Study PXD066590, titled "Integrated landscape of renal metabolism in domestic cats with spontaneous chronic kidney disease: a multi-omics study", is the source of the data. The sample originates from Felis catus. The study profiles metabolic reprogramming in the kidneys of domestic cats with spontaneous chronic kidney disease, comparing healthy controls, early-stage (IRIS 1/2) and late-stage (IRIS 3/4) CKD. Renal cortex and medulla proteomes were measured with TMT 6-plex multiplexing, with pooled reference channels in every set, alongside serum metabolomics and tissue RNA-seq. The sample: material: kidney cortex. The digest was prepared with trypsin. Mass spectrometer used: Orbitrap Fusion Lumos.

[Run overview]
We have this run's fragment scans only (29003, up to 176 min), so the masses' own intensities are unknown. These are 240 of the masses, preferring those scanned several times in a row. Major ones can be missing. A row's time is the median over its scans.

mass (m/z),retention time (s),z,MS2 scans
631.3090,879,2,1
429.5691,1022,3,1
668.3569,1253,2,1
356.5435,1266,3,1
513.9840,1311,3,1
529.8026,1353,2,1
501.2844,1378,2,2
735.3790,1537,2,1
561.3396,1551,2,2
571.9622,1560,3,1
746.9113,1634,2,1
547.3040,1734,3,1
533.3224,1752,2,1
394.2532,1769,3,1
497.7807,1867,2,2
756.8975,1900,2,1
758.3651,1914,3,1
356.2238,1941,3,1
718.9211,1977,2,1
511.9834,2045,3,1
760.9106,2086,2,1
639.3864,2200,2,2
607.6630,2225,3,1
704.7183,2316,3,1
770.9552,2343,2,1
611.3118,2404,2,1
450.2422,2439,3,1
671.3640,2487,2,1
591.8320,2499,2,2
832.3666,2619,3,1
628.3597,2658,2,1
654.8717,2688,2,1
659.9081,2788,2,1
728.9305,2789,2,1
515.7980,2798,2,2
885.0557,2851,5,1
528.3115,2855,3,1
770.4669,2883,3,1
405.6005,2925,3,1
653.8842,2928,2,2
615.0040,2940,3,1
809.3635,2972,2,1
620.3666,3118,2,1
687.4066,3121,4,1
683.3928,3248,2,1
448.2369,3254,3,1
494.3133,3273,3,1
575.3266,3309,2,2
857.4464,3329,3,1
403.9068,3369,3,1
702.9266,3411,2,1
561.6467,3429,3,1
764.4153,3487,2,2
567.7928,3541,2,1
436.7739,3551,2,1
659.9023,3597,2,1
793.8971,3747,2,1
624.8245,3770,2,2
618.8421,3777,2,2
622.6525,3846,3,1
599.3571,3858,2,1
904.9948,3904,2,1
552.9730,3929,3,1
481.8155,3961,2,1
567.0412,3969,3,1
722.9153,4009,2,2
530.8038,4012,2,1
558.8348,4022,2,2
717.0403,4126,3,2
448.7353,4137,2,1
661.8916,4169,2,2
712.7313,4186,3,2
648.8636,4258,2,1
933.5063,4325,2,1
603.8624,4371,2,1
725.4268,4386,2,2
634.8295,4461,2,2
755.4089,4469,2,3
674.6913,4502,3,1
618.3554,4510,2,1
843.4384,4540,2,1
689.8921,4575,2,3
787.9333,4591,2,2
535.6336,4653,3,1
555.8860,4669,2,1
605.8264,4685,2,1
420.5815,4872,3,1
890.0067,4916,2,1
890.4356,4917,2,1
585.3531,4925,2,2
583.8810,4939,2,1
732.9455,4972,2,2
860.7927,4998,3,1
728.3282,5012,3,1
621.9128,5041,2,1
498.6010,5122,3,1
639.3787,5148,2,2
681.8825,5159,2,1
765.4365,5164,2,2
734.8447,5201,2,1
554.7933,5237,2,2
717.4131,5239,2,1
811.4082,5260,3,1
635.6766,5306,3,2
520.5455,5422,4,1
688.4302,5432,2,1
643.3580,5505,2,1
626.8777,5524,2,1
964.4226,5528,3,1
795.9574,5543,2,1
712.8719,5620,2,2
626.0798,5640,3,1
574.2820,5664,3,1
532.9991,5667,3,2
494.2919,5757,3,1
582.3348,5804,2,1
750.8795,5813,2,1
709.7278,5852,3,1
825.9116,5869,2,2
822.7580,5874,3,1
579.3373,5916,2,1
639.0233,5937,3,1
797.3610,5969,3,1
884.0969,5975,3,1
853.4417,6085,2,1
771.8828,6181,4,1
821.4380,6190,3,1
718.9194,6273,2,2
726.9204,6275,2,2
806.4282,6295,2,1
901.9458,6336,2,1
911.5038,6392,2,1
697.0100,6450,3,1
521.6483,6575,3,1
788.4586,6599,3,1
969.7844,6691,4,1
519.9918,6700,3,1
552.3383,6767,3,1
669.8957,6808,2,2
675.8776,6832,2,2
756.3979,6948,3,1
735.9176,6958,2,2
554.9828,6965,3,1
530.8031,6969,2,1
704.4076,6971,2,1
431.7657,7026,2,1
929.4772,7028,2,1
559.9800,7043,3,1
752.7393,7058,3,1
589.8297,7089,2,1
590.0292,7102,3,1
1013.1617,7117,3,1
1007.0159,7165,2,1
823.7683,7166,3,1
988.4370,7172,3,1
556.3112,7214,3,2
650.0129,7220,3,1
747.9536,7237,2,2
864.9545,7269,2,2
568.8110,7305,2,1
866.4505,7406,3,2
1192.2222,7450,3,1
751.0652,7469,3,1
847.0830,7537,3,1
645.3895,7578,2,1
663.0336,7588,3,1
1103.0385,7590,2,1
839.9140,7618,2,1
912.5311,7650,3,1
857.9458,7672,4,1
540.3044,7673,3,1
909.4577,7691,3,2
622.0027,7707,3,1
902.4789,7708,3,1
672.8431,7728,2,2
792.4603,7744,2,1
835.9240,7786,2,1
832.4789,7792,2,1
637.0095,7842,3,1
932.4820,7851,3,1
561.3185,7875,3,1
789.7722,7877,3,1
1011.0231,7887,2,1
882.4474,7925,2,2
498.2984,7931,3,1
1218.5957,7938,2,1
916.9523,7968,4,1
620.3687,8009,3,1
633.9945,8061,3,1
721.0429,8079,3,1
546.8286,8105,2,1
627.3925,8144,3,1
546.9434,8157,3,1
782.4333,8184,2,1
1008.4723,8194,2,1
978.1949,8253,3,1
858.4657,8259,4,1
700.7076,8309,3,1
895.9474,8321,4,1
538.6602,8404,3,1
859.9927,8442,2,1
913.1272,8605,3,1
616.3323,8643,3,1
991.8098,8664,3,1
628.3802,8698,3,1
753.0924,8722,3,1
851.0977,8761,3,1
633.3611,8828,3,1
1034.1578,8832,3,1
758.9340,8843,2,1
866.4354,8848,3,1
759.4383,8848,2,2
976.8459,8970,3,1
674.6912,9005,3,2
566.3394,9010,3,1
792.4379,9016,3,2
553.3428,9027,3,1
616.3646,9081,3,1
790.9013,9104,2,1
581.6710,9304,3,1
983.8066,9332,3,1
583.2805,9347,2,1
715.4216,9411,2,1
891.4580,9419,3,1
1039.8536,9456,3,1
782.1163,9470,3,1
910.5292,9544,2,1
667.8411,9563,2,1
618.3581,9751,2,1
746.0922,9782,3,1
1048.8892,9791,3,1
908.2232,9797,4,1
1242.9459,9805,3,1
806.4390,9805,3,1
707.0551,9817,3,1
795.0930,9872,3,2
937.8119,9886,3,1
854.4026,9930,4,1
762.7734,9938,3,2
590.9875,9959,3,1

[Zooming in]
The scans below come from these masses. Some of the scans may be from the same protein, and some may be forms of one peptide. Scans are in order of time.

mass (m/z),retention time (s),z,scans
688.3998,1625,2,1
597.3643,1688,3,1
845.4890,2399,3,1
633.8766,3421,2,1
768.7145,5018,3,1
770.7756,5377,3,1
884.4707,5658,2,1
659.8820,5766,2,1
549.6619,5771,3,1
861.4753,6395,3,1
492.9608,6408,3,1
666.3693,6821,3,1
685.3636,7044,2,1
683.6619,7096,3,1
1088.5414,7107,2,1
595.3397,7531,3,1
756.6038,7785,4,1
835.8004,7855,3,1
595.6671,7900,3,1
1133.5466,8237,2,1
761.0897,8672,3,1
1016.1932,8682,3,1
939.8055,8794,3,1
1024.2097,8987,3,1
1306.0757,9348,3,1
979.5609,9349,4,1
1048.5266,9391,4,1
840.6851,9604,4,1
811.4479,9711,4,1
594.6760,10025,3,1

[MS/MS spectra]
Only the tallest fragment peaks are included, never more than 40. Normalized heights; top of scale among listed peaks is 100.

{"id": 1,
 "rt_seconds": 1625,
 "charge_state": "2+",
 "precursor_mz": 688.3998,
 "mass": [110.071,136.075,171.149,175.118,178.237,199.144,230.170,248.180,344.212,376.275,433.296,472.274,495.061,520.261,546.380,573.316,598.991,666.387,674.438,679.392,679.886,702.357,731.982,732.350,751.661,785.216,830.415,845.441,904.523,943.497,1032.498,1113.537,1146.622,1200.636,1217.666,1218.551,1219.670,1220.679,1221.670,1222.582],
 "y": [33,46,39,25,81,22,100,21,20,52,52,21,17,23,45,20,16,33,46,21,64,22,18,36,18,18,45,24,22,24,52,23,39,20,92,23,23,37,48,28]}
Top candidate: [TMT6plex]-NQTEQLGK[TMT6plex]
Chance of being right: 99%
Protein: Saccharopine dehydrogenase (NAD(+), L-glutamate-forming) (AASS, A0ABI7W0N0)
Ions assigned: 230.170 -> intact tag, 344.212 -> b1, 376.275 -> y1, 433.296 -> y2, 472.274 -> b2, 546.380 -> y3, 573.316 -> b3, 674.438 -> y4, 679.392 -> p-H2O++, 679.886 -> p-NH3++, 702.357 -> b4, 830.415 -> b5, 904.523 -> y6, 943.497 -> b6

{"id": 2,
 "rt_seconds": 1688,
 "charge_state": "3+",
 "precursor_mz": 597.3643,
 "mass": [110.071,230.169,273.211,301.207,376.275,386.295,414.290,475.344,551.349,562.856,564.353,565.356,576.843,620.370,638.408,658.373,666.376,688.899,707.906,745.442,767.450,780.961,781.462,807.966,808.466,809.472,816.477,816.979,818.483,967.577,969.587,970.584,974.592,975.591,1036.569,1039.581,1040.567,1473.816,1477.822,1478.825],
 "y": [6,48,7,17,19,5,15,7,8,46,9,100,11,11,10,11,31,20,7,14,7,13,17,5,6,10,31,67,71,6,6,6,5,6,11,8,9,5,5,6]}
Top candidate: [TMT6plex]-AIHDK[TMT6plex]EYVK[TMT6plex]
Chance of being right: 99%
Protein: Saccharopine dehydrogenase (NAD(+), L-glutamate-forming) (AASS, A0ABI7W0N0)
Ions assigned: 110.071 -> immonium H, 230.169 -> intact tag, 273.211 -> a1, 301.207 -> b1, 376.275 -> y1, 386.295 -> a2, 414.290 -> b2, 475.344 -> y2, 551.349 -> b3, 562.856 -> y5++, 576.843 -> b6++, 620.370 -> y6++, 638.408 -> y3, 658.373 -> b7++, 666.376 -> b4, 688.899 -> y7++, 707.906 -> b8++, 745.442 -> y8++, 767.450 -> y4

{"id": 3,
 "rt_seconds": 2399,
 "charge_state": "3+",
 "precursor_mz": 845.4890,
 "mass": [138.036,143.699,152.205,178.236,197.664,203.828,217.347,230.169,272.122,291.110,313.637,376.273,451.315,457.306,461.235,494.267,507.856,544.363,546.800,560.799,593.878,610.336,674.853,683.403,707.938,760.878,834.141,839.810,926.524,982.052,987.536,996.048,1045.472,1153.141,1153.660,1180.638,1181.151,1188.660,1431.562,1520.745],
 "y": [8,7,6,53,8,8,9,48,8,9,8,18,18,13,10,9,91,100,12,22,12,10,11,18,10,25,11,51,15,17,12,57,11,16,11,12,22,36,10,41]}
Top candidate: [TMT6plex]-ARPEPNPEVEGDLK[TMT6plex]PAK[TMT6plex]
Chance of being right: 99%
Protein: NADH dehydrogenase [ubiquinone] 1 alpha subcomplex subunit 8 (NDUFA8, A0ABI7XNX2)
Ions assigned: 230.169 -> intact tag, 376.273 -> y1, 451.315 -> y4++, 457.306 -> b2, 507.856 -> y5++, 544.363 -> y3, 560.799 -> b8++, 593.878 -> y7++, 610.336 -> b9++, 674.853 -> b10++, 683.403 -> b4, 707.938 -> y9++, 760.878 -> b12++, 839.810 -> p-NH3+++, 926.524 -> y13++, 982.052 -> y14-H2O++, 987.536 -> b14-NH3++, 996.048 -> b14++, 1520.745 -> b12

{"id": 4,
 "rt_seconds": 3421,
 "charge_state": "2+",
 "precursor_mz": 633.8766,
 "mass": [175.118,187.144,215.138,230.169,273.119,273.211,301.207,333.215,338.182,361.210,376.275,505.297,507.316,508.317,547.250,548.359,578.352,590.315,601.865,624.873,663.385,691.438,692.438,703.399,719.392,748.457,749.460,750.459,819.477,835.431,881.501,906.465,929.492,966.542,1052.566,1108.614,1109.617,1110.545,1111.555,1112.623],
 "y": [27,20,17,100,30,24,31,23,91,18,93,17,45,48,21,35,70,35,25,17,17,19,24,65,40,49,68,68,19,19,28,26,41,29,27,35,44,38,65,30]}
Top candidate: [TMT6plex]-AFGVDTAK[TMT6plex]
Chance of being right: 99%
Protein: HscB mitochondrial iron-sulfur cluster cochaperone (HSCB, A0ABI8AIE6)
Ions assigned: 230.169 -> intact tag, 273.211 -> a1, 301.207 -> b1, 376.275 -> y1, 505.297 -> b3, 548.359 -> y3, 624.873 -> p-H2O++, 663.385 -> y4, 719.392 -> b5, 819.477 -> y6, 966.542 -> y7

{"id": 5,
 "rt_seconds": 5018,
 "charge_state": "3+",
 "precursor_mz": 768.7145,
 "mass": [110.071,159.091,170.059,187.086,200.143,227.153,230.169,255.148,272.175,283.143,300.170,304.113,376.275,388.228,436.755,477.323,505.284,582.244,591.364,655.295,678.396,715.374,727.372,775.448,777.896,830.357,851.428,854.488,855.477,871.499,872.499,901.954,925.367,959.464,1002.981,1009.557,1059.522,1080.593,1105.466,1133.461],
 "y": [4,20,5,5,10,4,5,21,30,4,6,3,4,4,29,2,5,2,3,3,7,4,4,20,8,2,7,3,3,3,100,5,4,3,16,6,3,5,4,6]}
Top candidate: WLSDTFTC[Carbamidomethyl]NVAHPPSNTK[TMT6plex]
Chance of being right: 99%
Protein: a variant or close relative of Ig-like domain-containing protein (A0ABI7Y1J8)
Ions assigned: 110.071 -> immonium H, 159.091 -> immonium W, 230.169 -> intact tag, 272.175 -> a2, 300.170 -> b2, 304.113 -> int SDT, 376.275 -> y1, 388.228 -> y5++, 436.755 -> y6++, 477.323 -> y2, 505.284 -> y7++, 591.364 -> y3, 678.396 -> y4, 727.372 -> y11++, 775.448 -> y5, 777.896 -> y12++, 851.428 -> y13++, 854.488 -> y6-H2O, 855.477 -> y6-NH3, 872.499 -> y6, 901.954 -> y14++, 959.464 -> y15++, 1002.981 -> y16++, 1009.557 -> y7, 1059.522 -> y17++, 1080.593 -> y8

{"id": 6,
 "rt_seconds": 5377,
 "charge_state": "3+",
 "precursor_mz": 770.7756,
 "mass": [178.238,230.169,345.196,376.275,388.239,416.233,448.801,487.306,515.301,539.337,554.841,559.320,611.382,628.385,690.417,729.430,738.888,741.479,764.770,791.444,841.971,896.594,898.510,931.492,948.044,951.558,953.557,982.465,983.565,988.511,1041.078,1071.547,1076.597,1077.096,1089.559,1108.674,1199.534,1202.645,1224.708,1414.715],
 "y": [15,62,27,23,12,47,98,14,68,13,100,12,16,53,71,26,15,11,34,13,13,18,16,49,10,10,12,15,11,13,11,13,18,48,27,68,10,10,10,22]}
Top candidate: [TMT6plex]-DAVITSN[Deamidated]GTLPDK[TMT6plex]YK[TMT6plex]
Chance of being right: 99%
Protein: Saccharopine dehydrogenase (NAD(+), L-glutamate-forming) (AASS, A0ABI7W0N0)
Ions assigned: 230.169 -> intact tag, 345.196 -> b1, 376.275 -> y1, 388.239 -> a2, 416.233 -> b2, 448.801 -> y3++, 487.306 -> a3, 515.301 -> b3, 539.337 -> y2, 554.841 -> y5++, 611.382 -> y6++, 628.385 -> b4, 690.417 -> y8++, 729.430 -> b5, 764.770 -> p-H2O+++, 791.444 -> y10++, 841.971 -> y11++, 896.594 -> y3, 898.510 -> y12++, 931.492 -> b7, 948.044 -> y13++, 983.565 -> y14++, 988.511 -> b8, 1071.547 -> b9-H2O, 1089.559 -> b9, 1108.674 -> y5, 1202.645 -> b10, 1414.715 -> b12

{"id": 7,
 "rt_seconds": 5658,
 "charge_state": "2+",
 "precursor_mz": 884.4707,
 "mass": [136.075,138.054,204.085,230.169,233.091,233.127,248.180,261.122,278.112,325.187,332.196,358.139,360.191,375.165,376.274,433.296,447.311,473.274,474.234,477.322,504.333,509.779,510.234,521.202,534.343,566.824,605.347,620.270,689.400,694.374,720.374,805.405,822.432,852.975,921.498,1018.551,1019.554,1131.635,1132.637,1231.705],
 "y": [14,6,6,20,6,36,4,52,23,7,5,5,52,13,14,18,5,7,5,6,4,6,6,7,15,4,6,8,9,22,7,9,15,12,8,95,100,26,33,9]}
Top candidate: YNPYVLPVQC[Carbamidomethyl]TGK[TMT6plex]
Chance of being right: 99%
Protein: Sodium/potassium-transporting ATPase subunit beta (ATP1B1, A0ABI7W9M3)
Ions assigned: 136.075 -> immonium Y, 230.169 -> intact tag, 233.127 -> int PY-CO, 261.122 -> int PY, 278.112 -> b2, 325.187 -> int PVQ, 358.139 -> b3-NH3, 360.191 -> int PYV, 375.165 -> b3, 376.274 -> y1, 433.296 -> y2, 473.274 -> int PYVL, 474.234 -> int NPYV, 509.779 -> y7++, 521.202 -> b4-NH3, 534.343 -> y3, 620.270 -> b5-NH3, 694.374 -> y4, 805.405 -> y5-NH3, 822.432 -> y5, 921.498 -> y6, 1018.551 -> y7, 1019.554 -> y7 13C, 1131.635 -> y8, 1132.637 -> y8 13C

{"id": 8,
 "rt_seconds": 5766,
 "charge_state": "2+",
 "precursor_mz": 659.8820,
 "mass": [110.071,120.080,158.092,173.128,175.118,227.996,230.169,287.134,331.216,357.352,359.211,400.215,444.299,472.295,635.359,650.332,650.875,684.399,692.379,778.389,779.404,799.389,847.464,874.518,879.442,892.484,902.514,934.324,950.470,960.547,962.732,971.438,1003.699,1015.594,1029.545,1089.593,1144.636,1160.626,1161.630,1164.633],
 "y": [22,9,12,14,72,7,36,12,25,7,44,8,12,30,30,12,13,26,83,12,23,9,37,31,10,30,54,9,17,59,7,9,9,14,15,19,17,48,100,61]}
Top candidate: [TMT6plex]-EIYGPILER
Chance of being right: 99%
Protein: Saccharopine dehydrogenase (NAD(+), L-glutamate-forming) (AASS, A0ABI7W0N0)
Ions assigned: 158.092 -> y1-NH3, 175.118 -> y1, 230.169 -> intact tag, 287.134 -> y2-NH3, 331.216 -> a1, 359.211 -> b1, 400.215 -> y3-NH3, 444.299 -> a2, 472.295 -> b2, 635.359 -> b3, 650.875 -> p-H2O++, 684.399 -> y6, 692.379 -> b4, 847.464 -> y7, 874.518 -> a6, 902.514 -> b6, 960.547 -> y8, 1015.594 -> b7, 1144.636 -> b8
Looks chimeric with: [TMT6plex]-FTGDGATAHLETGGFIR (3+), giving 650.332 -> b4, 778.389 -> b6, 779.404 -> y7, 879.442 -> b7, 892.484 -> y8, 950.470 -> b8, 1029.545 -> y9

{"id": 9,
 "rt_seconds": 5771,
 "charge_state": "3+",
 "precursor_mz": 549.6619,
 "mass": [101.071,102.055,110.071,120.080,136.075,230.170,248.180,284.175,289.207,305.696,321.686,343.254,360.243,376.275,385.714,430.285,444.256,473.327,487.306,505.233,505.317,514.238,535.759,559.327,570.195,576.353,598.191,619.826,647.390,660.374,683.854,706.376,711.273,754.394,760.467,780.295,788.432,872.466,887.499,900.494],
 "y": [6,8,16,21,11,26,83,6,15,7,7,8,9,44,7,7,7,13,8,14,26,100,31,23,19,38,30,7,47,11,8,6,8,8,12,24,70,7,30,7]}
Top candidate: [TMT6plex]-LTDTQVLAAEK[TMT6plex]
Chance of being right: 99%
Protein: MAGE domain-containing protein (MAGED2, A0ABI7W9T9)
Ions assigned: 101.071 -> immonium Q, 102.055 -> immonium E, 230.170 -> intact tag, 343.254 -> b1, 376.275 -> y1, 487.306 -> y2-H2O, 505.317 -> y2, 559.327 -> b3, 576.353 -> y3, 647.390 -> y4, 660.374 -> b4, 760.467 -> y5, 788.432 -> b5, 887.499 -> b6

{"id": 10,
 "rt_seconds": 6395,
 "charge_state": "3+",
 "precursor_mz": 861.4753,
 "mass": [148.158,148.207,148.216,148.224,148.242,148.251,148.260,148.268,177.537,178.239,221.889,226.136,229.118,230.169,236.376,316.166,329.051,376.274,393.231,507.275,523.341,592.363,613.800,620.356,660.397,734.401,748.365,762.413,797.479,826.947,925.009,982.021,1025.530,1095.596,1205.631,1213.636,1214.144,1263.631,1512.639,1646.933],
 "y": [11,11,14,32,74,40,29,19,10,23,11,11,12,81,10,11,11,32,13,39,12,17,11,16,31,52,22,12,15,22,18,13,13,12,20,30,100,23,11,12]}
Top candidate: [TMT6plex]-YNINPVSMDISK[TMT6plex]QEEK[TMT6plex]
Chance of being right: 99%
Protein: Saccharopine dehydrogenase (NAD(+), L-glutamate-forming) (AASS, A0ABI7W0N0)
Ions assigned: 230.169 -> intact tag, 376.274 -> y1, 393.231 -> b1, 507.275 -> b2, 592.363 -> a3, 620.356 -> b3, 660.397 -> y7++, 734.401 -> b4, 762.413 -> y4, 826.947 -> y10++, 925.009 -> y12++, 982.021 -> y13++, 1095.596 -> y15++, 1263.631 -> b9

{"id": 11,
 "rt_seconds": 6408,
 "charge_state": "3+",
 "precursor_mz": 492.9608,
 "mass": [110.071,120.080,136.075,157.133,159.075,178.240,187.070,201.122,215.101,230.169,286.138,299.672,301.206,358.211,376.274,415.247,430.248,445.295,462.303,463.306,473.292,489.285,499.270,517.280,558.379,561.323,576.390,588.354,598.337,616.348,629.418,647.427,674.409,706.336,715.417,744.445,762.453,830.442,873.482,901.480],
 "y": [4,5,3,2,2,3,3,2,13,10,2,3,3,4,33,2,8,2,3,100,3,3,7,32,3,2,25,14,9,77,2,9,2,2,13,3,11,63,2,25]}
Top candidate: [TMT6plex]-AESVVDALSK[TMT6plex]
Chance of being right: 99%
Protein: Saccharopine dehydrogenase (NAD(+), L-glutamate-forming) (AASS, A0ABI7W0N0)
Ions assigned: 159.075 -> int DA-CO, 187.070 -> int DA, 201.122 -> int LS, 215.101 -> int VD, 230.169 -> intact tag, 286.138 -> int VDA, 301.206 -> b1, 376.274 -> y1, 430.248 -> b2, 445.295 -> y2-H2O, 463.306 -> y2, 489.285 -> a3, 499.270 -> b3-H2O, 517.280 -> b3, 558.379 -> y3-H2O, 576.390 -> y3, 588.354 -> a4, 598.337 -> b4-H2O, 616.348 -> b4, 629.418 -> y4-H2O, 647.427 -> y4, 715.417 -> b5, 744.445 -> y5-H2O, 762.453 -> y5, 830.442 -> b6, 873.482 -> a7, 901.480 -> b7

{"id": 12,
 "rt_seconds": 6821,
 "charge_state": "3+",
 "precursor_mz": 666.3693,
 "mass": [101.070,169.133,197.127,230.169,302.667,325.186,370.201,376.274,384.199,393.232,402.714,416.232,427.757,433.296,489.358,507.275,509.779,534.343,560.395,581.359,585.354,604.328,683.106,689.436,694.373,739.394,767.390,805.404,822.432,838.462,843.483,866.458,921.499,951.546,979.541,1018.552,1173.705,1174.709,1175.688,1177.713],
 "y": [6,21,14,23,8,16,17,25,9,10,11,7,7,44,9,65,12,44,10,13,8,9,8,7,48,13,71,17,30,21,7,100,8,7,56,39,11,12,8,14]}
Compared with scan 7, this peptide measures about 229.16 Da heavier. The peaks in common include that scan's y1, y2, y3, y4, y5, y6, y7 and y7++. Shifted by that mass: scan 7's b2 to 507.275, b3 to 604.328.
Top candidate: [TMT6plex]-YNPYVLPVQC[Carbamidomethyl]TGK[TMT6plex]
Chance of being right: 99%
Protein: Sodium/potassium-transporting ATPase subunit beta (ATP1B1, A0ABI7W9M3)
Ions assigned: 101.070 -> immonium Q, 169.133 -> int PV-CO, 197.127 -> int PV, 230.169 -> intact tag, 325.186 -> int PVQ, 376.274 -> y1, 393.232 -> b1, 402.714 -> y5-H2O++, 433.296 -> y2, 507.275 -> b2, 509.779 -> y7++, 534.343 -> y3, 604.328 -> b3, 694.373 -> y4, 739.394 -> a4, 767.390 -> b4, 805.404 -> y5-NH3, 822.432 -> y5, 838.462 -> a5, 866.458 -> b5, 921.499 -> y6, 951.546 -> a6, 979.541 -> b6, 1018.552 -> y7

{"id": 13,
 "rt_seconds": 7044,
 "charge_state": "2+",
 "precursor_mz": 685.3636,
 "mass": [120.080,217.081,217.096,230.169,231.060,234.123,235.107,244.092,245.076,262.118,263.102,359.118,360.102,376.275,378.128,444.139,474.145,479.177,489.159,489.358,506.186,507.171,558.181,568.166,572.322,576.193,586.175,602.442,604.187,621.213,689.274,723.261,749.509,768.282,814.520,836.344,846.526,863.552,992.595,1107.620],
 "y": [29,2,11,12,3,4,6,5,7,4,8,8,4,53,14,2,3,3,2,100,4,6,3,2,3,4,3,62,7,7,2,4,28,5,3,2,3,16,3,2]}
Top candidate: FDDENFILK[TMT6plex]
Chance of being right: 99%
Protein: Peptidyl-prolyl cis-trans isomerase A (PPIA, Q8HXS3)
Ions assigned: 120.080 -> immonium F, 217.081 -> int DE-CO, 230.169 -> intact tag, 231.060 -> int DD, 234.123 -> int NF-CO, 235.107 -> a2, 244.092 -> int EN, 245.076 -> int DE, 262.118 -> int NF, 263.102 -> b2, 359.118 -> int DEN, 360.102 -> int DDE, 376.275 -> y1, 378.128 -> b3, 474.145 -> int DDEN, 479.177 -> a4, 489.159 -> b4-H2O, 489.358 -> y2, 506.186 -> int DENF, 507.171 -> b4, 602.442 -> y3, 604.187 -> b5-NH3, 621.213 -> b5, 749.509 -> y4, 768.282 -> b6, 846.526 -> y5-NH3, 863.552 -> y5, 992.595 -> y6, 1107.620 -> y7

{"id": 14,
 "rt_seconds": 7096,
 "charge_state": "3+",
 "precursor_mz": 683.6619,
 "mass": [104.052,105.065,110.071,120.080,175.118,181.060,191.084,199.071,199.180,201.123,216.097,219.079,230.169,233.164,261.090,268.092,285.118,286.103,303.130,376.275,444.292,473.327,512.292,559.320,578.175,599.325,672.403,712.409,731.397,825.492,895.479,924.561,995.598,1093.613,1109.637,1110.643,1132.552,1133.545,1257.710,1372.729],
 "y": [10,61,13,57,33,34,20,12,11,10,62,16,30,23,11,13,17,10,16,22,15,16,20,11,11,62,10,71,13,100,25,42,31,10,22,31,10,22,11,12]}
Top candidate: SQSMEDDFNAVLLSHTVR
Chance of being right: 99%
Protein: Secreted phosphoprotein 1 (SPP1, A0ABI7YLQ3)
Ions assigned: 104.052 -> immonium M, 110.071 -> immonium H, 120.080 -> immonium F, 175.118 -> y1, 191.084 -> int SM-CO, 199.071 -> b2-NH3, 201.123 -> int LS, 216.097 -> b2, 219.079 -> int SM, 261.090 -> int ME, 285.118 -> b3-H2O, 286.103 -> b3-NH3, 303.130 -> b3, 512.292 -> y4, 599.325 -> y5, 712.409 -> y6, 825.492 -> y7, 924.561 -> y8, 995.598 -> y9, 1109.637 -> y10, 1110.643 -> y10 13C

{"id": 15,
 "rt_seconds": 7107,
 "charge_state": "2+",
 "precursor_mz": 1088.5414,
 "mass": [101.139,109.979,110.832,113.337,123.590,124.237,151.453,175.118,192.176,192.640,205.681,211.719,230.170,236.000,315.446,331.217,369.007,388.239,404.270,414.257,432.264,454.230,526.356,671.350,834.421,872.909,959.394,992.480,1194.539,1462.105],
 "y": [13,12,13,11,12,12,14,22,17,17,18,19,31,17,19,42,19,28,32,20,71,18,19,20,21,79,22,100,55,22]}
Top candidate: [TMT6plex]-TTPPQLDSDGTYFVYSR
Chance of being right: 90%
Protein: Ig-like domain-containing protein (A0ABI7Y1J8)
Ions assigned: 175.118 -> y1, 230.170 -> intact tag, 331.217 -> b1, 404.270 -> a2, 414.257 -> b2-H2O, 432.264 -> b2, 454.230 -> int PQLD, 671.350 -> y5, 872.909 -> y15++, 992.480 -> y8, 1194.539 -> y10

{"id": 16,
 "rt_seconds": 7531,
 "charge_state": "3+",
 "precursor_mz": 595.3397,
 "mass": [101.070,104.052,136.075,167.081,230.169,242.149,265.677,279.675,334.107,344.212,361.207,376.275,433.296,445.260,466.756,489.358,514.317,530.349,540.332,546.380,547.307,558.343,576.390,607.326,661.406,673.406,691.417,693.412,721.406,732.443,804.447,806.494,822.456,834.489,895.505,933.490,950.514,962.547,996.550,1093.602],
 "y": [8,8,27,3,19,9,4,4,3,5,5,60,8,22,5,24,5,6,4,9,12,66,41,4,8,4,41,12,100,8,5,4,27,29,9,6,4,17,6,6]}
Top candidate: [TMT6plex]-NTLYLQMDSLK[TMT6plex]
Chance of being right: 99%
Protein: Ig-like domain-containing protein (A0ABI7Y1J8) (or a close relative)
Ions assigned: 101.070 -> immonium Q, 104.052 -> immonium M, 136.075 -> immonium Y, 230.169 -> intact tag, 242.149 -> int LQ, 334.107 -> int MDS, 344.212 -> b1, 376.275 -> y1, 445.260 -> b2, 466.756 -> y6-H2O++, 489.358 -> y2, 530.349 -> a3, 540.332 -> b3-H2O, 558.343 -> b3, 576.390 -> y3, 673.406 -> y4-H2O, 691.417 -> y4, 693.412 -> a4, 721.406 -> b4, 804.447 -> y5-H2O, 806.494 -> a5, 822.456 -> y5, 834.489 -> b5, 933.490 -> y6-NH3, 950.514 -> y6, 962.547 -> b6

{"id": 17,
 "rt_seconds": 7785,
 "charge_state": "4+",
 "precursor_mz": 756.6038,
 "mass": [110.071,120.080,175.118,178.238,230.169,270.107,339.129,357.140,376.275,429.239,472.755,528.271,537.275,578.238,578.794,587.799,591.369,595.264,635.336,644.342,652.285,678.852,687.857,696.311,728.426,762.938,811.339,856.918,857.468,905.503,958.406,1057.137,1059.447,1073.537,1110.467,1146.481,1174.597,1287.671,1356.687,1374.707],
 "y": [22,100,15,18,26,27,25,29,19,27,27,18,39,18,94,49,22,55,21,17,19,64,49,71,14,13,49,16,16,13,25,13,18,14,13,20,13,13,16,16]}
Top candidate: [TMT6plex]-ITFHESETLSPGDSFSTFDTPYC[Carbamidomethyl]R
Chance of being right: 99%
Protein: Omega-amidase NIT2 (NIT2, A0ABI7X8I0)
Ions assigned: 110.071 -> immonium H, 120.080 -> immonium F, 175.118 -> y1, 230.169 -> intact tag, 270.107 -> int PGD, 357.140 -> int SPGD, 429.239 -> b5++, 472.755 -> b6++, 528.271 -> b7-H2O++, 537.275 -> b7++, 578.238 -> y4-NH3, 578.794 -> b8-H2O++, 587.799 -> b8++, 591.369 -> b3, 595.264 -> y4, 635.336 -> b9-H2O++, 644.342 -> b9++, 678.852 -> b10-H2O++, 687.857 -> b10++, 696.311 -> y5, 728.426 -> b4, 811.339 -> y6, 856.918 -> b14-H2O++, 857.468 -> b5, 958.406 -> y7, 1059.447 -> y8, 1073.537 -> b7, 1146.481 -> y9, 1174.597 -> b8, 1287.671 -> b9, 1356.687 -> b10-H2O, 1374.707 -> b10

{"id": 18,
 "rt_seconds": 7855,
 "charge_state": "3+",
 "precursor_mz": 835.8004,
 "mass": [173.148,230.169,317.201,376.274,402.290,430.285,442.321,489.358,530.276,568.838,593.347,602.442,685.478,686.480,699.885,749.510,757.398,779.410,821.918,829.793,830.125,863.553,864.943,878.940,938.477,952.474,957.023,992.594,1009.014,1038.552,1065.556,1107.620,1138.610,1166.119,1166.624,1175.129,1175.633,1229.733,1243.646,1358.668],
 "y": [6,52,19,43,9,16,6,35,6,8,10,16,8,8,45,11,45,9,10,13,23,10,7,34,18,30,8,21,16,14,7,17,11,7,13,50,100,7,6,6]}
Against scan 13, this peptide measures about 1135.67 Da heavier. The peaks in common include scan 13's y1, y2, y3, y4, y5, y6 and y7.
Top candidate: [TMT6plex]-SIYGEK[TMT6plex]FDDENFILK[TMT6plex]
Chance of being right: 99%
Protein: Peptidyl-prolyl cis-trans isomerase A (PPIA, Q8HXS3)
Ions assigned: 230.169 -> intact tag, 317.201 -> b1, 376.274 -> y1, 402.290 -> a2, 430.285 -> b2, 489.358 -> y2, 568.838 -> b6++, 593.347 -> b3, 602.442 -> y3, 699.885 -> b8++, 749.510 -> y4, 757.398 -> b9++, 779.410 -> b5, 821.918 -> b10++, 829.793 -> p-H2O+++, 830.125 -> p-NH3+++, 863.553 -> y5, 878.940 -> b11++, 952.474 -> b12++, 957.023 -> y12++, 992.594 -> y6, 1009.014 -> b13++, 1038.552 -> y13++, 1065.556 -> b14++, 1107.620 -> y7

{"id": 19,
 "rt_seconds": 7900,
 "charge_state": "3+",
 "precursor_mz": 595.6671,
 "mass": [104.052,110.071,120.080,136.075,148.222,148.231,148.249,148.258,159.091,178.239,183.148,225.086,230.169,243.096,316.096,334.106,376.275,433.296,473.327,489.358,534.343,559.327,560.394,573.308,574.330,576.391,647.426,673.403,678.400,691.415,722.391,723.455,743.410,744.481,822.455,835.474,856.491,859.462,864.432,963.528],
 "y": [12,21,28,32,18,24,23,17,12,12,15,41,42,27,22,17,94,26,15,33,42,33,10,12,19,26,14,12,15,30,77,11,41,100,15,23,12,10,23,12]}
Relative to scan 16, this peptide measures about 0.98 Da heavier. Recurring here: that scan's y1, y2, y3, y4 and y5. Moved by the same mass: scan 16's b3 to 559.327, b4 to 722.391, b5 to 835.474, b6 to 963.528.
Top candidate: [TMT6plex]-N[Deamidated]TLYLQMDSLK[TMT6plex]
Chance of being right: 98%
Protein: Ig-like domain-containing protein (A0ABI7Y1J8) (or a close relative)
Ions assigned: 104.052 -> immonium M, 136.075 -> immonium Y, 230.169 -> intact tag, 316.096 -> int MDS-H2O, 334.106 -> int MDS, 376.275 -> y1, 489.358 -> y2, 559.327 -> b3, 576.391 -> y3, 673.403 -> y4-H2O, 691.415 -> y4, 722.391 -> b4, 822.455 -> y5, 835.474 -> b5, 963.528 -> b6

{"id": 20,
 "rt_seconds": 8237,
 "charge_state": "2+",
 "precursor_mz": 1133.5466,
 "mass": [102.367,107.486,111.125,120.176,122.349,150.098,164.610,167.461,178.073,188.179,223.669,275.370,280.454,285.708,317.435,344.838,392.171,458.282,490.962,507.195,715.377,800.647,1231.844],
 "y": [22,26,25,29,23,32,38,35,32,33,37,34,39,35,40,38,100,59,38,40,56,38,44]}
Top candidate: [TMT6plex]-LDQEDALLGSYPIDDGC[Carbamidomethyl]R
Chance of being right: 60%
Protein: Tubulin folding cofactor B (TBCB, A0ABI7ZX21), if the peptide is right
Ions assigned: 392.171 -> y3, 458.282 -> b2, 507.195 -> y4, 715.377 -> b4

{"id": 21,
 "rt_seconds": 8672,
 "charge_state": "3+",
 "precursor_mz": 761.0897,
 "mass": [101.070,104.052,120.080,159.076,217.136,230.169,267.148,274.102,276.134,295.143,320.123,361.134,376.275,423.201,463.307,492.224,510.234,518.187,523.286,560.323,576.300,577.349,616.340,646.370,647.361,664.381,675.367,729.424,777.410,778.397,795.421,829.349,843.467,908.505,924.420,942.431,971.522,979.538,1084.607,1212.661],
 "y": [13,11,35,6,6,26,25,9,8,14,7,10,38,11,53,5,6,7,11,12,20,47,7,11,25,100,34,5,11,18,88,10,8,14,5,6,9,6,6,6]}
Top candidate: [TMT6plex]-MAGSVPPSLQLQNLAALGER
Chance of being right: 90%
Protein: Aspartate dehydrogenase domain-containing protein (A0ABI8AKY7)
Ions assigned: 101.070 -> immonium Q, 104.052 -> immonium M, 230.169 -> intact tag, 523.286 -> int PPSLQ, 576.300 -> b4, 616.340 -> y6, 675.367 -> b5, 729.424 -> y7, 843.467 -> y8, 971.522 -> y9, 1084.607 -> y10, 1212.661 -> y11

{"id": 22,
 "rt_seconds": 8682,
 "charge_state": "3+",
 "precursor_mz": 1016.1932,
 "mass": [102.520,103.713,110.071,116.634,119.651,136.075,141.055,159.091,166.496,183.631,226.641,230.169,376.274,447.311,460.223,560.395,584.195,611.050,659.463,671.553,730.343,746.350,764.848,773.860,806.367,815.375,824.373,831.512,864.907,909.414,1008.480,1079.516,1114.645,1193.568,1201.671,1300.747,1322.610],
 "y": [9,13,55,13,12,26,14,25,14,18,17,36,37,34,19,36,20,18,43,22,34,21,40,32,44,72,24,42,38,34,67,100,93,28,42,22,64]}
Top candidate: [TMT6plex]-DDQASYVAWGHSTVVSPWGDVLAK[TMT6plex]
Chance of being right: 99%
Protein: Omega-amidase NIT2 (NIT2, A0ABI7X8I0)
Ions assigned: 110.071 -> immonium H, 136.075 -> immonium Y, 159.091 -> immonium W, 230.169 -> intact tag, 376.274 -> y1, 447.311 -> y2, 460.223 -> b2, 560.395 -> y3, 659.463 -> y4, 730.343 -> b11++, 746.350 -> b5, 764.848 -> b12-H2O++, 773.860 -> b12++, 815.375 -> b13-H2O++, 831.512 -> y6, 864.907 -> b14-H2O++, 909.414 -> b6, 1008.480 -> b7, 1079.516 -> b8, 1114.645 -> y8, 1201.671 -> y9, 1300.747 -> y10, 1322.610 -> b10

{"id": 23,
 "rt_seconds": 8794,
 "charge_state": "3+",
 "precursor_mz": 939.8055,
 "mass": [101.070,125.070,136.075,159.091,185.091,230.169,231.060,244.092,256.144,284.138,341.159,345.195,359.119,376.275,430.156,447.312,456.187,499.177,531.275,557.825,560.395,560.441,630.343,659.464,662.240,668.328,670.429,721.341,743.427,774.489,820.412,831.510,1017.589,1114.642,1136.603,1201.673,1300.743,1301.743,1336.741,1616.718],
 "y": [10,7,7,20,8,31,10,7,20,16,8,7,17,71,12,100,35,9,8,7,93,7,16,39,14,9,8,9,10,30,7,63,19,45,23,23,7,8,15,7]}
Against scan 22, this peptide measures about 229.16 Da lighter. The peaks in common include that scan's y1, y2, y3, y4, y6, y8, y9 and y10. Moved by the same mass: scan 22's b2 to 231.060.
Top candidate: DDQASYVAWGHSTVVSPWGDVLAK[TMT6plex]
Chance of being right: 99%
Protein: Omega-amidase NIT2 (NIT2, A0ABI7X8I0)
Ions assigned: 101.070 -> immonium Q, 136.075 -> immonium Y, 159.091 -> immonium W, 185.091 -> int SP, 230.169 -> intact tag, 231.060 -> b2, 244.092 -> int DQ, 256.144 -> int PW-CO, 284.138 -> int PW, 341.159 -> int PWG, 359.119 -> b3, 376.275 -> y1, 430.156 -> b4, 447.312 -> y2, 456.187 -> int PWGD, 499.177 -> b5-H2O, 557.825 -> y8++, 560.395 -> y3, 659.464 -> y4, 662.240 -> b6-H2O, 774.489 -> y5, 831.510 -> y6, 1017.589 -> y7, 1114.642 -> y8, 1201.673 -> y9, 1300.743 -> y10, 1301.743 -> y10 13C, 1616.718 -> b15

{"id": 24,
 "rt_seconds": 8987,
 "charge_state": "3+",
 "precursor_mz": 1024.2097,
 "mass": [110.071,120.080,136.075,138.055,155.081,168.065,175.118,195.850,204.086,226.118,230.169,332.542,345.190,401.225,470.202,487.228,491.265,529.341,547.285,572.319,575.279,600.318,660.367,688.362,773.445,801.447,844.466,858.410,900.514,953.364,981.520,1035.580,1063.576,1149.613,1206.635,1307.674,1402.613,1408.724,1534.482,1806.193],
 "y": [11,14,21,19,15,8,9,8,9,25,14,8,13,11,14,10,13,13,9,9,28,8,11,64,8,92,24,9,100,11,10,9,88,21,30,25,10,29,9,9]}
Top candidate: [TMT6plex]-GC[Carbamidomethyl]QLLVYPGAFNLTTGPAHWELLQR
Chance of being right: 99%
Protein: Omega-amidase NIT2 (NIT2, A0ABI7X8I0)
Ions assigned: 110.071 -> immonium H, 120.080 -> immonium F, 136.075 -> immonium Y, 155.081 -> int PG, 175.118 -> y1, 226.118 -> int PGA, 230.169 -> intact tag, 487.228 -> int PGAFN, 491.265 -> y7++, 529.341 -> y4, 547.285 -> a3, 575.279 -> b3, 660.367 -> a4, 688.362 -> b4, 801.447 -> b5, 844.466 -> y6, 900.514 -> b6, 981.520 -> y7, 1035.580 -> a7, 1063.576 -> b7, 1149.613 -> y9, 1206.635 -> y10, 1307.674 -> y11, 1408.724 -> y12

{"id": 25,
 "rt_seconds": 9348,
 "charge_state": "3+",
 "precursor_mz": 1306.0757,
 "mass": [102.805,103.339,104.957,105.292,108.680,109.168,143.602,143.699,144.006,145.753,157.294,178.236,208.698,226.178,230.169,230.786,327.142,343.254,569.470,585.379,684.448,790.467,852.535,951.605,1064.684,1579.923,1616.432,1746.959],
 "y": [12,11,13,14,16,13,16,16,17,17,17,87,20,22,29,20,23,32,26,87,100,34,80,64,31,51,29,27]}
Top candidate: [TMT6plex]-LLEVPAVLTEQ[Deamidated]YPEGLGPTVPELGAEGLRPLAK[TMT6plex]
Chance of being right: 35%
Other contenders: [TMT6plex]-LLEVPAVLTEQYPEGLGPTVPELGAEGLRPLAK[TMT6plex] isolated at M+1 (prob. 25%)
The 1 Da shift has two readings: isotope or deamidation.
Protein: Isochorismatase domain containing 2 (A0ABI7ZZQ1), if the peptide is right
Ions assigned, taking the likeliest candidate: 230.169 -> intact tag, 343.254 -> b1, 585.379 -> b3, 684.448 -> b4, 790.467 -> y13++, 852.535 -> b6, 951.605 -> b7, 1064.684 -> b8, 1579.923 -> y13

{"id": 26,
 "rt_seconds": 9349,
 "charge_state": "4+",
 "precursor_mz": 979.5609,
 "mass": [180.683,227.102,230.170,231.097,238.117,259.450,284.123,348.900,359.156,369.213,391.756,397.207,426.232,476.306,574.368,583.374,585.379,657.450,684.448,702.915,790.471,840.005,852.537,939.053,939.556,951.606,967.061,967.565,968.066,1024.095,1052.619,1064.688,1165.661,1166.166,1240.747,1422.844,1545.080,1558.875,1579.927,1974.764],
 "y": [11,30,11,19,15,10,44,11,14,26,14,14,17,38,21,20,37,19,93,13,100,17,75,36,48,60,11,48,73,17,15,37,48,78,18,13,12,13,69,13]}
Top candidate: [TMT6plex]-LLEVPAVLTEQYPEGLGPTVPELGAEGLRPLAK[TMT6plex]
Chance of being right: 90%
Protein: Isochorismatase domain containing 2 (A0ABI7ZZQ1)
Ions assigned: 227.102 -> int PE, 230.170 -> intact tag, 231.097 -> int TE, 284.123 -> int PEG, 359.156 -> int TEQ, 369.213 -> int LGPT, 397.207 -> int EVPA, 585.379 -> b3, 657.450 -> y4, 684.448 -> b4, 790.471 -> y13++, 840.005 -> y14++, 852.537 -> b6, 939.053 -> y16++, 939.556 -> y16++ 13C, 951.606 -> b7, 967.565 -> y17++, 968.066 -> y17++ 13C, 1052.619 -> y19++, 1064.688 -> b8, 1165.661 -> y21++, 1166.166 -> y21++ 13C, 1240.747 -> y10, 1422.844 -> b11, 1579.927 -> y13

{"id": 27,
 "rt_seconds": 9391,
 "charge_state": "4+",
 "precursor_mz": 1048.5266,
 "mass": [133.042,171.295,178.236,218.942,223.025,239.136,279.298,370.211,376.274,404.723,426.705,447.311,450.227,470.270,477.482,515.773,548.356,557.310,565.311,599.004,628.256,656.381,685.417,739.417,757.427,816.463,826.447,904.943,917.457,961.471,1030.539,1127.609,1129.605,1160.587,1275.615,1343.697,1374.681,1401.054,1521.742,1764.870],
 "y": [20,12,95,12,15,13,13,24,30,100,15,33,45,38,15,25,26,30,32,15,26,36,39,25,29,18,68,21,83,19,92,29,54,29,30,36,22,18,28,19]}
Top candidate: [TMT6plex]-TPEVTC[Carbamidomethyl]LVVDLGPDDSDVQITWFVDNTEMHTAK[TMT6plex]
Chance of being right: 60%
Other contenders: [TMT6plex]-TPEVTC[Carbamidomethyl]LVVDLGPDDSNVQITWFVDNTEMHTAK[TMT6plex] isolated at M+1 (prob. 40%)
More than one sequence is compatible with the scan.
Protein: a variant or close relative of Ig-like domain-containing protein (A0ABI7Y1J8), if the peptide is right
Ions assigned, taking the likeliest candidate: 133.042 -> immonium C(cam), 376.274 -> y1, 447.311 -> y2, 548.356 -> y3, 557.310 -> b3, 656.381 -> b4, 685.417 -> y4, 739.417 -> b5-H2O, 757.427 -> b5, 816.463 -> y5, 904.943 -> y13++, 917.457 -> b6, 1030.539 -> b7, 1129.605 -> b8, 1160.587 -> y8, 1275.615 -> y9, 1343.697 -> b10, 1374.681 -> y10, 1521.742 -> y11

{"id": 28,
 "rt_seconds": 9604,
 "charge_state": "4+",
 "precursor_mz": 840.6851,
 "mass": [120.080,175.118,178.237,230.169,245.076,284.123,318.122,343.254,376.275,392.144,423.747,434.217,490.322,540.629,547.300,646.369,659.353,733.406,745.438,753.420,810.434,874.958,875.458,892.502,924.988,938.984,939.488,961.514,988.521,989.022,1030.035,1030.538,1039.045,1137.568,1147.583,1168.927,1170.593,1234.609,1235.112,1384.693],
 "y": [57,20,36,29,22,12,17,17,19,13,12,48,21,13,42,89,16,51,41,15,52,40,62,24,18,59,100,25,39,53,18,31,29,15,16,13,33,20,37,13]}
Top candidate: [TMT6plex]-IFQDLDADK[TMT6plex]DEQVTFDEFVVLVC[Carbamidomethyl]R
Chance of being right: 99%
Protein: S100A12 (E3UTY8)
Ions assigned: 120.080 -> immonium F, 175.118 -> y1, 230.169 -> intact tag, 245.076 -> int DE, 318.122 -> y2-NH3, 343.254 -> b1, 392.144 -> int FDE, 434.217 -> y3, 490.322 -> b2, 547.300 -> y4, 646.369 -> y5, 659.353 -> int DADK[TMT6plex], 733.406 -> b4, 745.438 -> y6, 810.434 -> b10++, 874.958 -> b11++, 875.458 -> b11++ 13C, 892.502 -> y7, 938.984 -> b12++, 939.488 -> b12++ 13C, 961.514 -> b6, 988.521 -> b13++, 989.022 -> b13++ 13C, 1030.035 -> b14-H2O++, 1030.538 -> b14-NH3++, 1039.045 -> b14++, 1147.583 -> b8, 1234.609 -> b17++, 1235.112 -> b17++ 13C, 1384.693 -> y11

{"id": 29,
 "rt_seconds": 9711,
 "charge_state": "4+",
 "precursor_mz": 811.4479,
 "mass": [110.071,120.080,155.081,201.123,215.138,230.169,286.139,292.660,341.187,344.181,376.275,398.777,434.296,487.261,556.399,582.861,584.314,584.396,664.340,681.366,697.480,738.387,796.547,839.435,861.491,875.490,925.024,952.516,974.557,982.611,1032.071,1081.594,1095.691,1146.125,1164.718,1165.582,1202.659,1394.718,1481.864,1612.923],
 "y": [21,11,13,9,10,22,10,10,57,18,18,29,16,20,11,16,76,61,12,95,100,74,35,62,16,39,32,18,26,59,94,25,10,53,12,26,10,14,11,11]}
Top candidate: [TMT6plex]-VVGVLVADLSLADMHVVDVELTGPPGPTGR
Chance of being right: 99%
Protein: Aspartate dehydrogenase domain-containing protein (A0ABI8AKY7)
Ions assigned: 110.071 -> immonium H, 155.081 -> int GP, 201.123 -> int LS, 215.138 -> int LT, 230.169 -> intact tag, 286.139 -> int VAD, 292.660 -> y6++, 341.187 -> y7++, 344.181 -> int ELT, 487.261 -> y5, 556.399 -> a4, 584.314 -> y6, 584.396 -> b4, 664.340 -> y7-NH3, 681.366 -> y7, 697.480 -> b5, 738.387 -> y8, 796.547 -> b6, 839.435 -> y9, 875.490 -> b15++, 925.024 -> b16++, 952.516 -> y10, 974.557 -> b17++, 982.611 -> b8, 1032.071 -> b18++, 1081.594 -> p+++, 1095.691 -> b9, 1146.125 -> b20++, 1164.718 -> b10-H2O, 1202.659 -> b21++, 1394.718 -> y14, 1481.864 -> b13, 1612.923 -> b14

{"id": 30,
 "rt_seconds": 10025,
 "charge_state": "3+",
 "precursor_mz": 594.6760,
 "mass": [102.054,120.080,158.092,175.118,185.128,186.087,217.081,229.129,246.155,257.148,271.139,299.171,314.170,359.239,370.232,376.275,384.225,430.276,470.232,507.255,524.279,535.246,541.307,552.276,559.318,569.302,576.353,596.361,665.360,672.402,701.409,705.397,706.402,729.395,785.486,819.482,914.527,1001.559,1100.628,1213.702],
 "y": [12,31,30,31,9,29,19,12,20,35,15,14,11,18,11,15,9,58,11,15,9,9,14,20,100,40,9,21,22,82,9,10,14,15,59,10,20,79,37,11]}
Top candidate: NALGNVLVSELLEALAR
Chance of being right: 99%
Protein: Enoyl-CoA hydratase domain containing 2 (ECHDC2, A0ABI7ZC36)
Ions assigned: 102.054 -> immonium E, 158.092 -> a2, 175.118 -> y1, 185.128 -> int AL, 186.087 -> b2, 217.081 -> int SE, 229.129 -> y2-NH3, 246.155 -> y2, 271.139 -> int GNV, 299.171 -> b3, 314.170 -> int LEA, 359.239 -> y3, 384.225 -> int LGNV, 430.276 -> y4, 470.232 -> b5, 541.307 -> y5-H2O, 552.276 -> b6-NH3, 559.318 -> y5, 569.302 -> b6, 665.360 -> b7-NH3, 672.402 -> y6, 705.397 -> y13-NH3++, 785.486 -> y7, 914.527 -> y8, 1001.559 -> y9, 1100.628 -> y10, 1213.702 -> y11

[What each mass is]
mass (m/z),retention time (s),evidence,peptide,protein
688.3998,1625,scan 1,[TMT6plex]-NQTEQLGK[TMT6plex],AASS
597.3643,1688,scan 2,[TMT6plex]-AIHDK[TMT6plex]EYVK[TMT6plex],AASS
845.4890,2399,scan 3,[TMT6plex]-ARPEPNPEVEGDLK[TMT6plex]PAK[TMT6plex],NDUFA8
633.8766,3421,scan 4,[TMT6plex]-AFGVDTAK[TMT6plex],HSCB
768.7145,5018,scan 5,WLSDTFTC[Carbamidomethyl]NVAHPPSNTK[TMT6plex],a variant or close relative of Ig-like domain-containing protein (A0ABI7Y1J8)
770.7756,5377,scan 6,[TMT6plex]-DAVITSN[Deamidated]GTLPDK[TMT6plex]YK[TMT6plex],AASS
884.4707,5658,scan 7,YNPYVLPVQC[Carbamidomethyl]TGK[TMT6plex],ATP1B1
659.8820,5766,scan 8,[TMT6plex]-EIYGPILER,AASS
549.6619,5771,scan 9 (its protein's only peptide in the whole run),[TMT6plex]-LTDTQVLAAEK[TMT6plex],MAGED2 (rests on one peptide)
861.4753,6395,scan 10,[TMT6plex]-YNINPVSMDISK[TMT6plex]QEEK[TMT6plex],AASS
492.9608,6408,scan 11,[TMT6plex]-AESVVDALSK[TMT6plex],AASS
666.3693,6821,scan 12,[TMT6plex]-YNPYVLPVQC[Carbamidomethyl]TGK[TMT6plex],ATP1B1
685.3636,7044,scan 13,FDDENFILK[TMT6plex],PPIA
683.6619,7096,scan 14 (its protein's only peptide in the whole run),SQSMEDDFNAVLLSHTVR,SPP1 (rests on one peptide)
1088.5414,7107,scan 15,[TMT6plex]-TTPPQLDSDGTYFVYSR,Ig-like domain-containing protein (A0ABI7Y1J8)
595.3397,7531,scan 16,[TMT6plex]-NTLYLQMDSLK[TMT6plex],Ig-like domain-containing protein (A0ABI7Y1J8) (or a close relative)
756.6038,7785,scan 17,[TMT6plex]-ITFHESETLSPGDSFSTFDTPYC[Carbamidomethyl]R,NIT2
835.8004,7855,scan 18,[TMT6plex]-SIYGEK[TMT6plex]FDDENFILK[TMT6plex],PPIA
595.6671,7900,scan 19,[TMT6plex]-N[Deamidated]TLYLQMDSLK[TMT6plex],Ig-like domain-containing protein (A0ABI7Y1J8) (or a close relative)
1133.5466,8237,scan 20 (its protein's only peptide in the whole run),[TMT6plex]-LDQEDALLGSYPIDDGC[Carbamidomethyl]R (uncertain),"TBCB, if the peptide is right (rests on one peptide)"
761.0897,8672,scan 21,[TMT6plex]-MAGSVPPSLQLQNLAALGER,Aspartate dehydrogenase domain-containing protein (A0ABI8AKY7)
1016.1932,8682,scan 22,[TMT6plex]-DDQASYVAWGHSTVVSPWGDVLAK[TMT6plex],NIT2
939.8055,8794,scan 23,DDQASYVAWGHSTVVSPWGDVLAK[TMT6plex],NIT2
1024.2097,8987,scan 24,[TMT6plex]-GC[Carbamidomethyl]QLLVYPGAFNLTTGPAHWELLQR,NIT2
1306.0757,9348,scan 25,[TMT6plex]-LLEVPAVLTEQ[Deamidated]YPEGLGPTVPELGAEGLRPLAK[TMT6plex] (only a guess),"Isochorismatase domain containing 2 (A0ABI7ZZQ1), if the peptide is right"
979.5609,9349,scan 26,[TMT6plex]-LLEVPAVLTEQYPEGLGPTVPELGAEGLRPLAK[TMT6plex],Isochorismatase domain containing 2 (A0ABI7ZZQ1)
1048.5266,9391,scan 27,[TMT6plex]-TPEVTC[Carbamidomethyl]LVVDLGPDDSDVQITWFVDNTEMHTAK[TMT6plex] (uncertain),"a variant or close relative of Ig-like domain-containing protein (A0ABI7Y1J8), if the peptide is right"
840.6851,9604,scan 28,[TMT6plex]-IFQDLDADK[TMT6plex]DEQVTFDEFVVLVC[Carbamidomethyl]R,S100A12 (E3UTY8)
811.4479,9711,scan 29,[TMT6plex]-VVGVLVADLSLADMHVVDVELTGPPGPTGR,Aspartate dehydrogenase domain-containing protein (A0ABI8AKY7)
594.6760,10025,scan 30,NALGNVLVSELLEALAR,ECHDC2

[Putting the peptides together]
- Scans 1, 2, 6, 8, 10 and 11: 6 peptides of Saccharopine dehydrogenase (NAD(+), L-glutamate-forming) (AASS, A0ABI7W0N0). These scans cover residues 139-147, 519-533, 588-595, 597-612, 884-893 and 975-983 of its 999 residues.
- Scans 5, 15, 16 and 19: 3 peptides of Ig-like domain-containing protein (A0ABI7Y1J8) or of its close relatives. Scan 27 may belong here too.
- Scans 13 and 18: 2 peptides of Peptidyl-prolyl cis-trans isomerase A (PPIA, Q8HXS3). These scans cover residues 77-91 of its 164 residues.
- Scans 17, 22, 23 and 24: 3 peptides of Omega-amidase NIT2 (NIT2, A0ABI7X8I0). These scans cover residues 122-145, 167-191 and 209-232 of its 274 residues.
- Scans 21 and 29: 2 peptides of Aspartate dehydrogenase domain-containing protein (A0ABI8AKY7). These scans cover residues 58-77 and 220-249 of its 294 residues.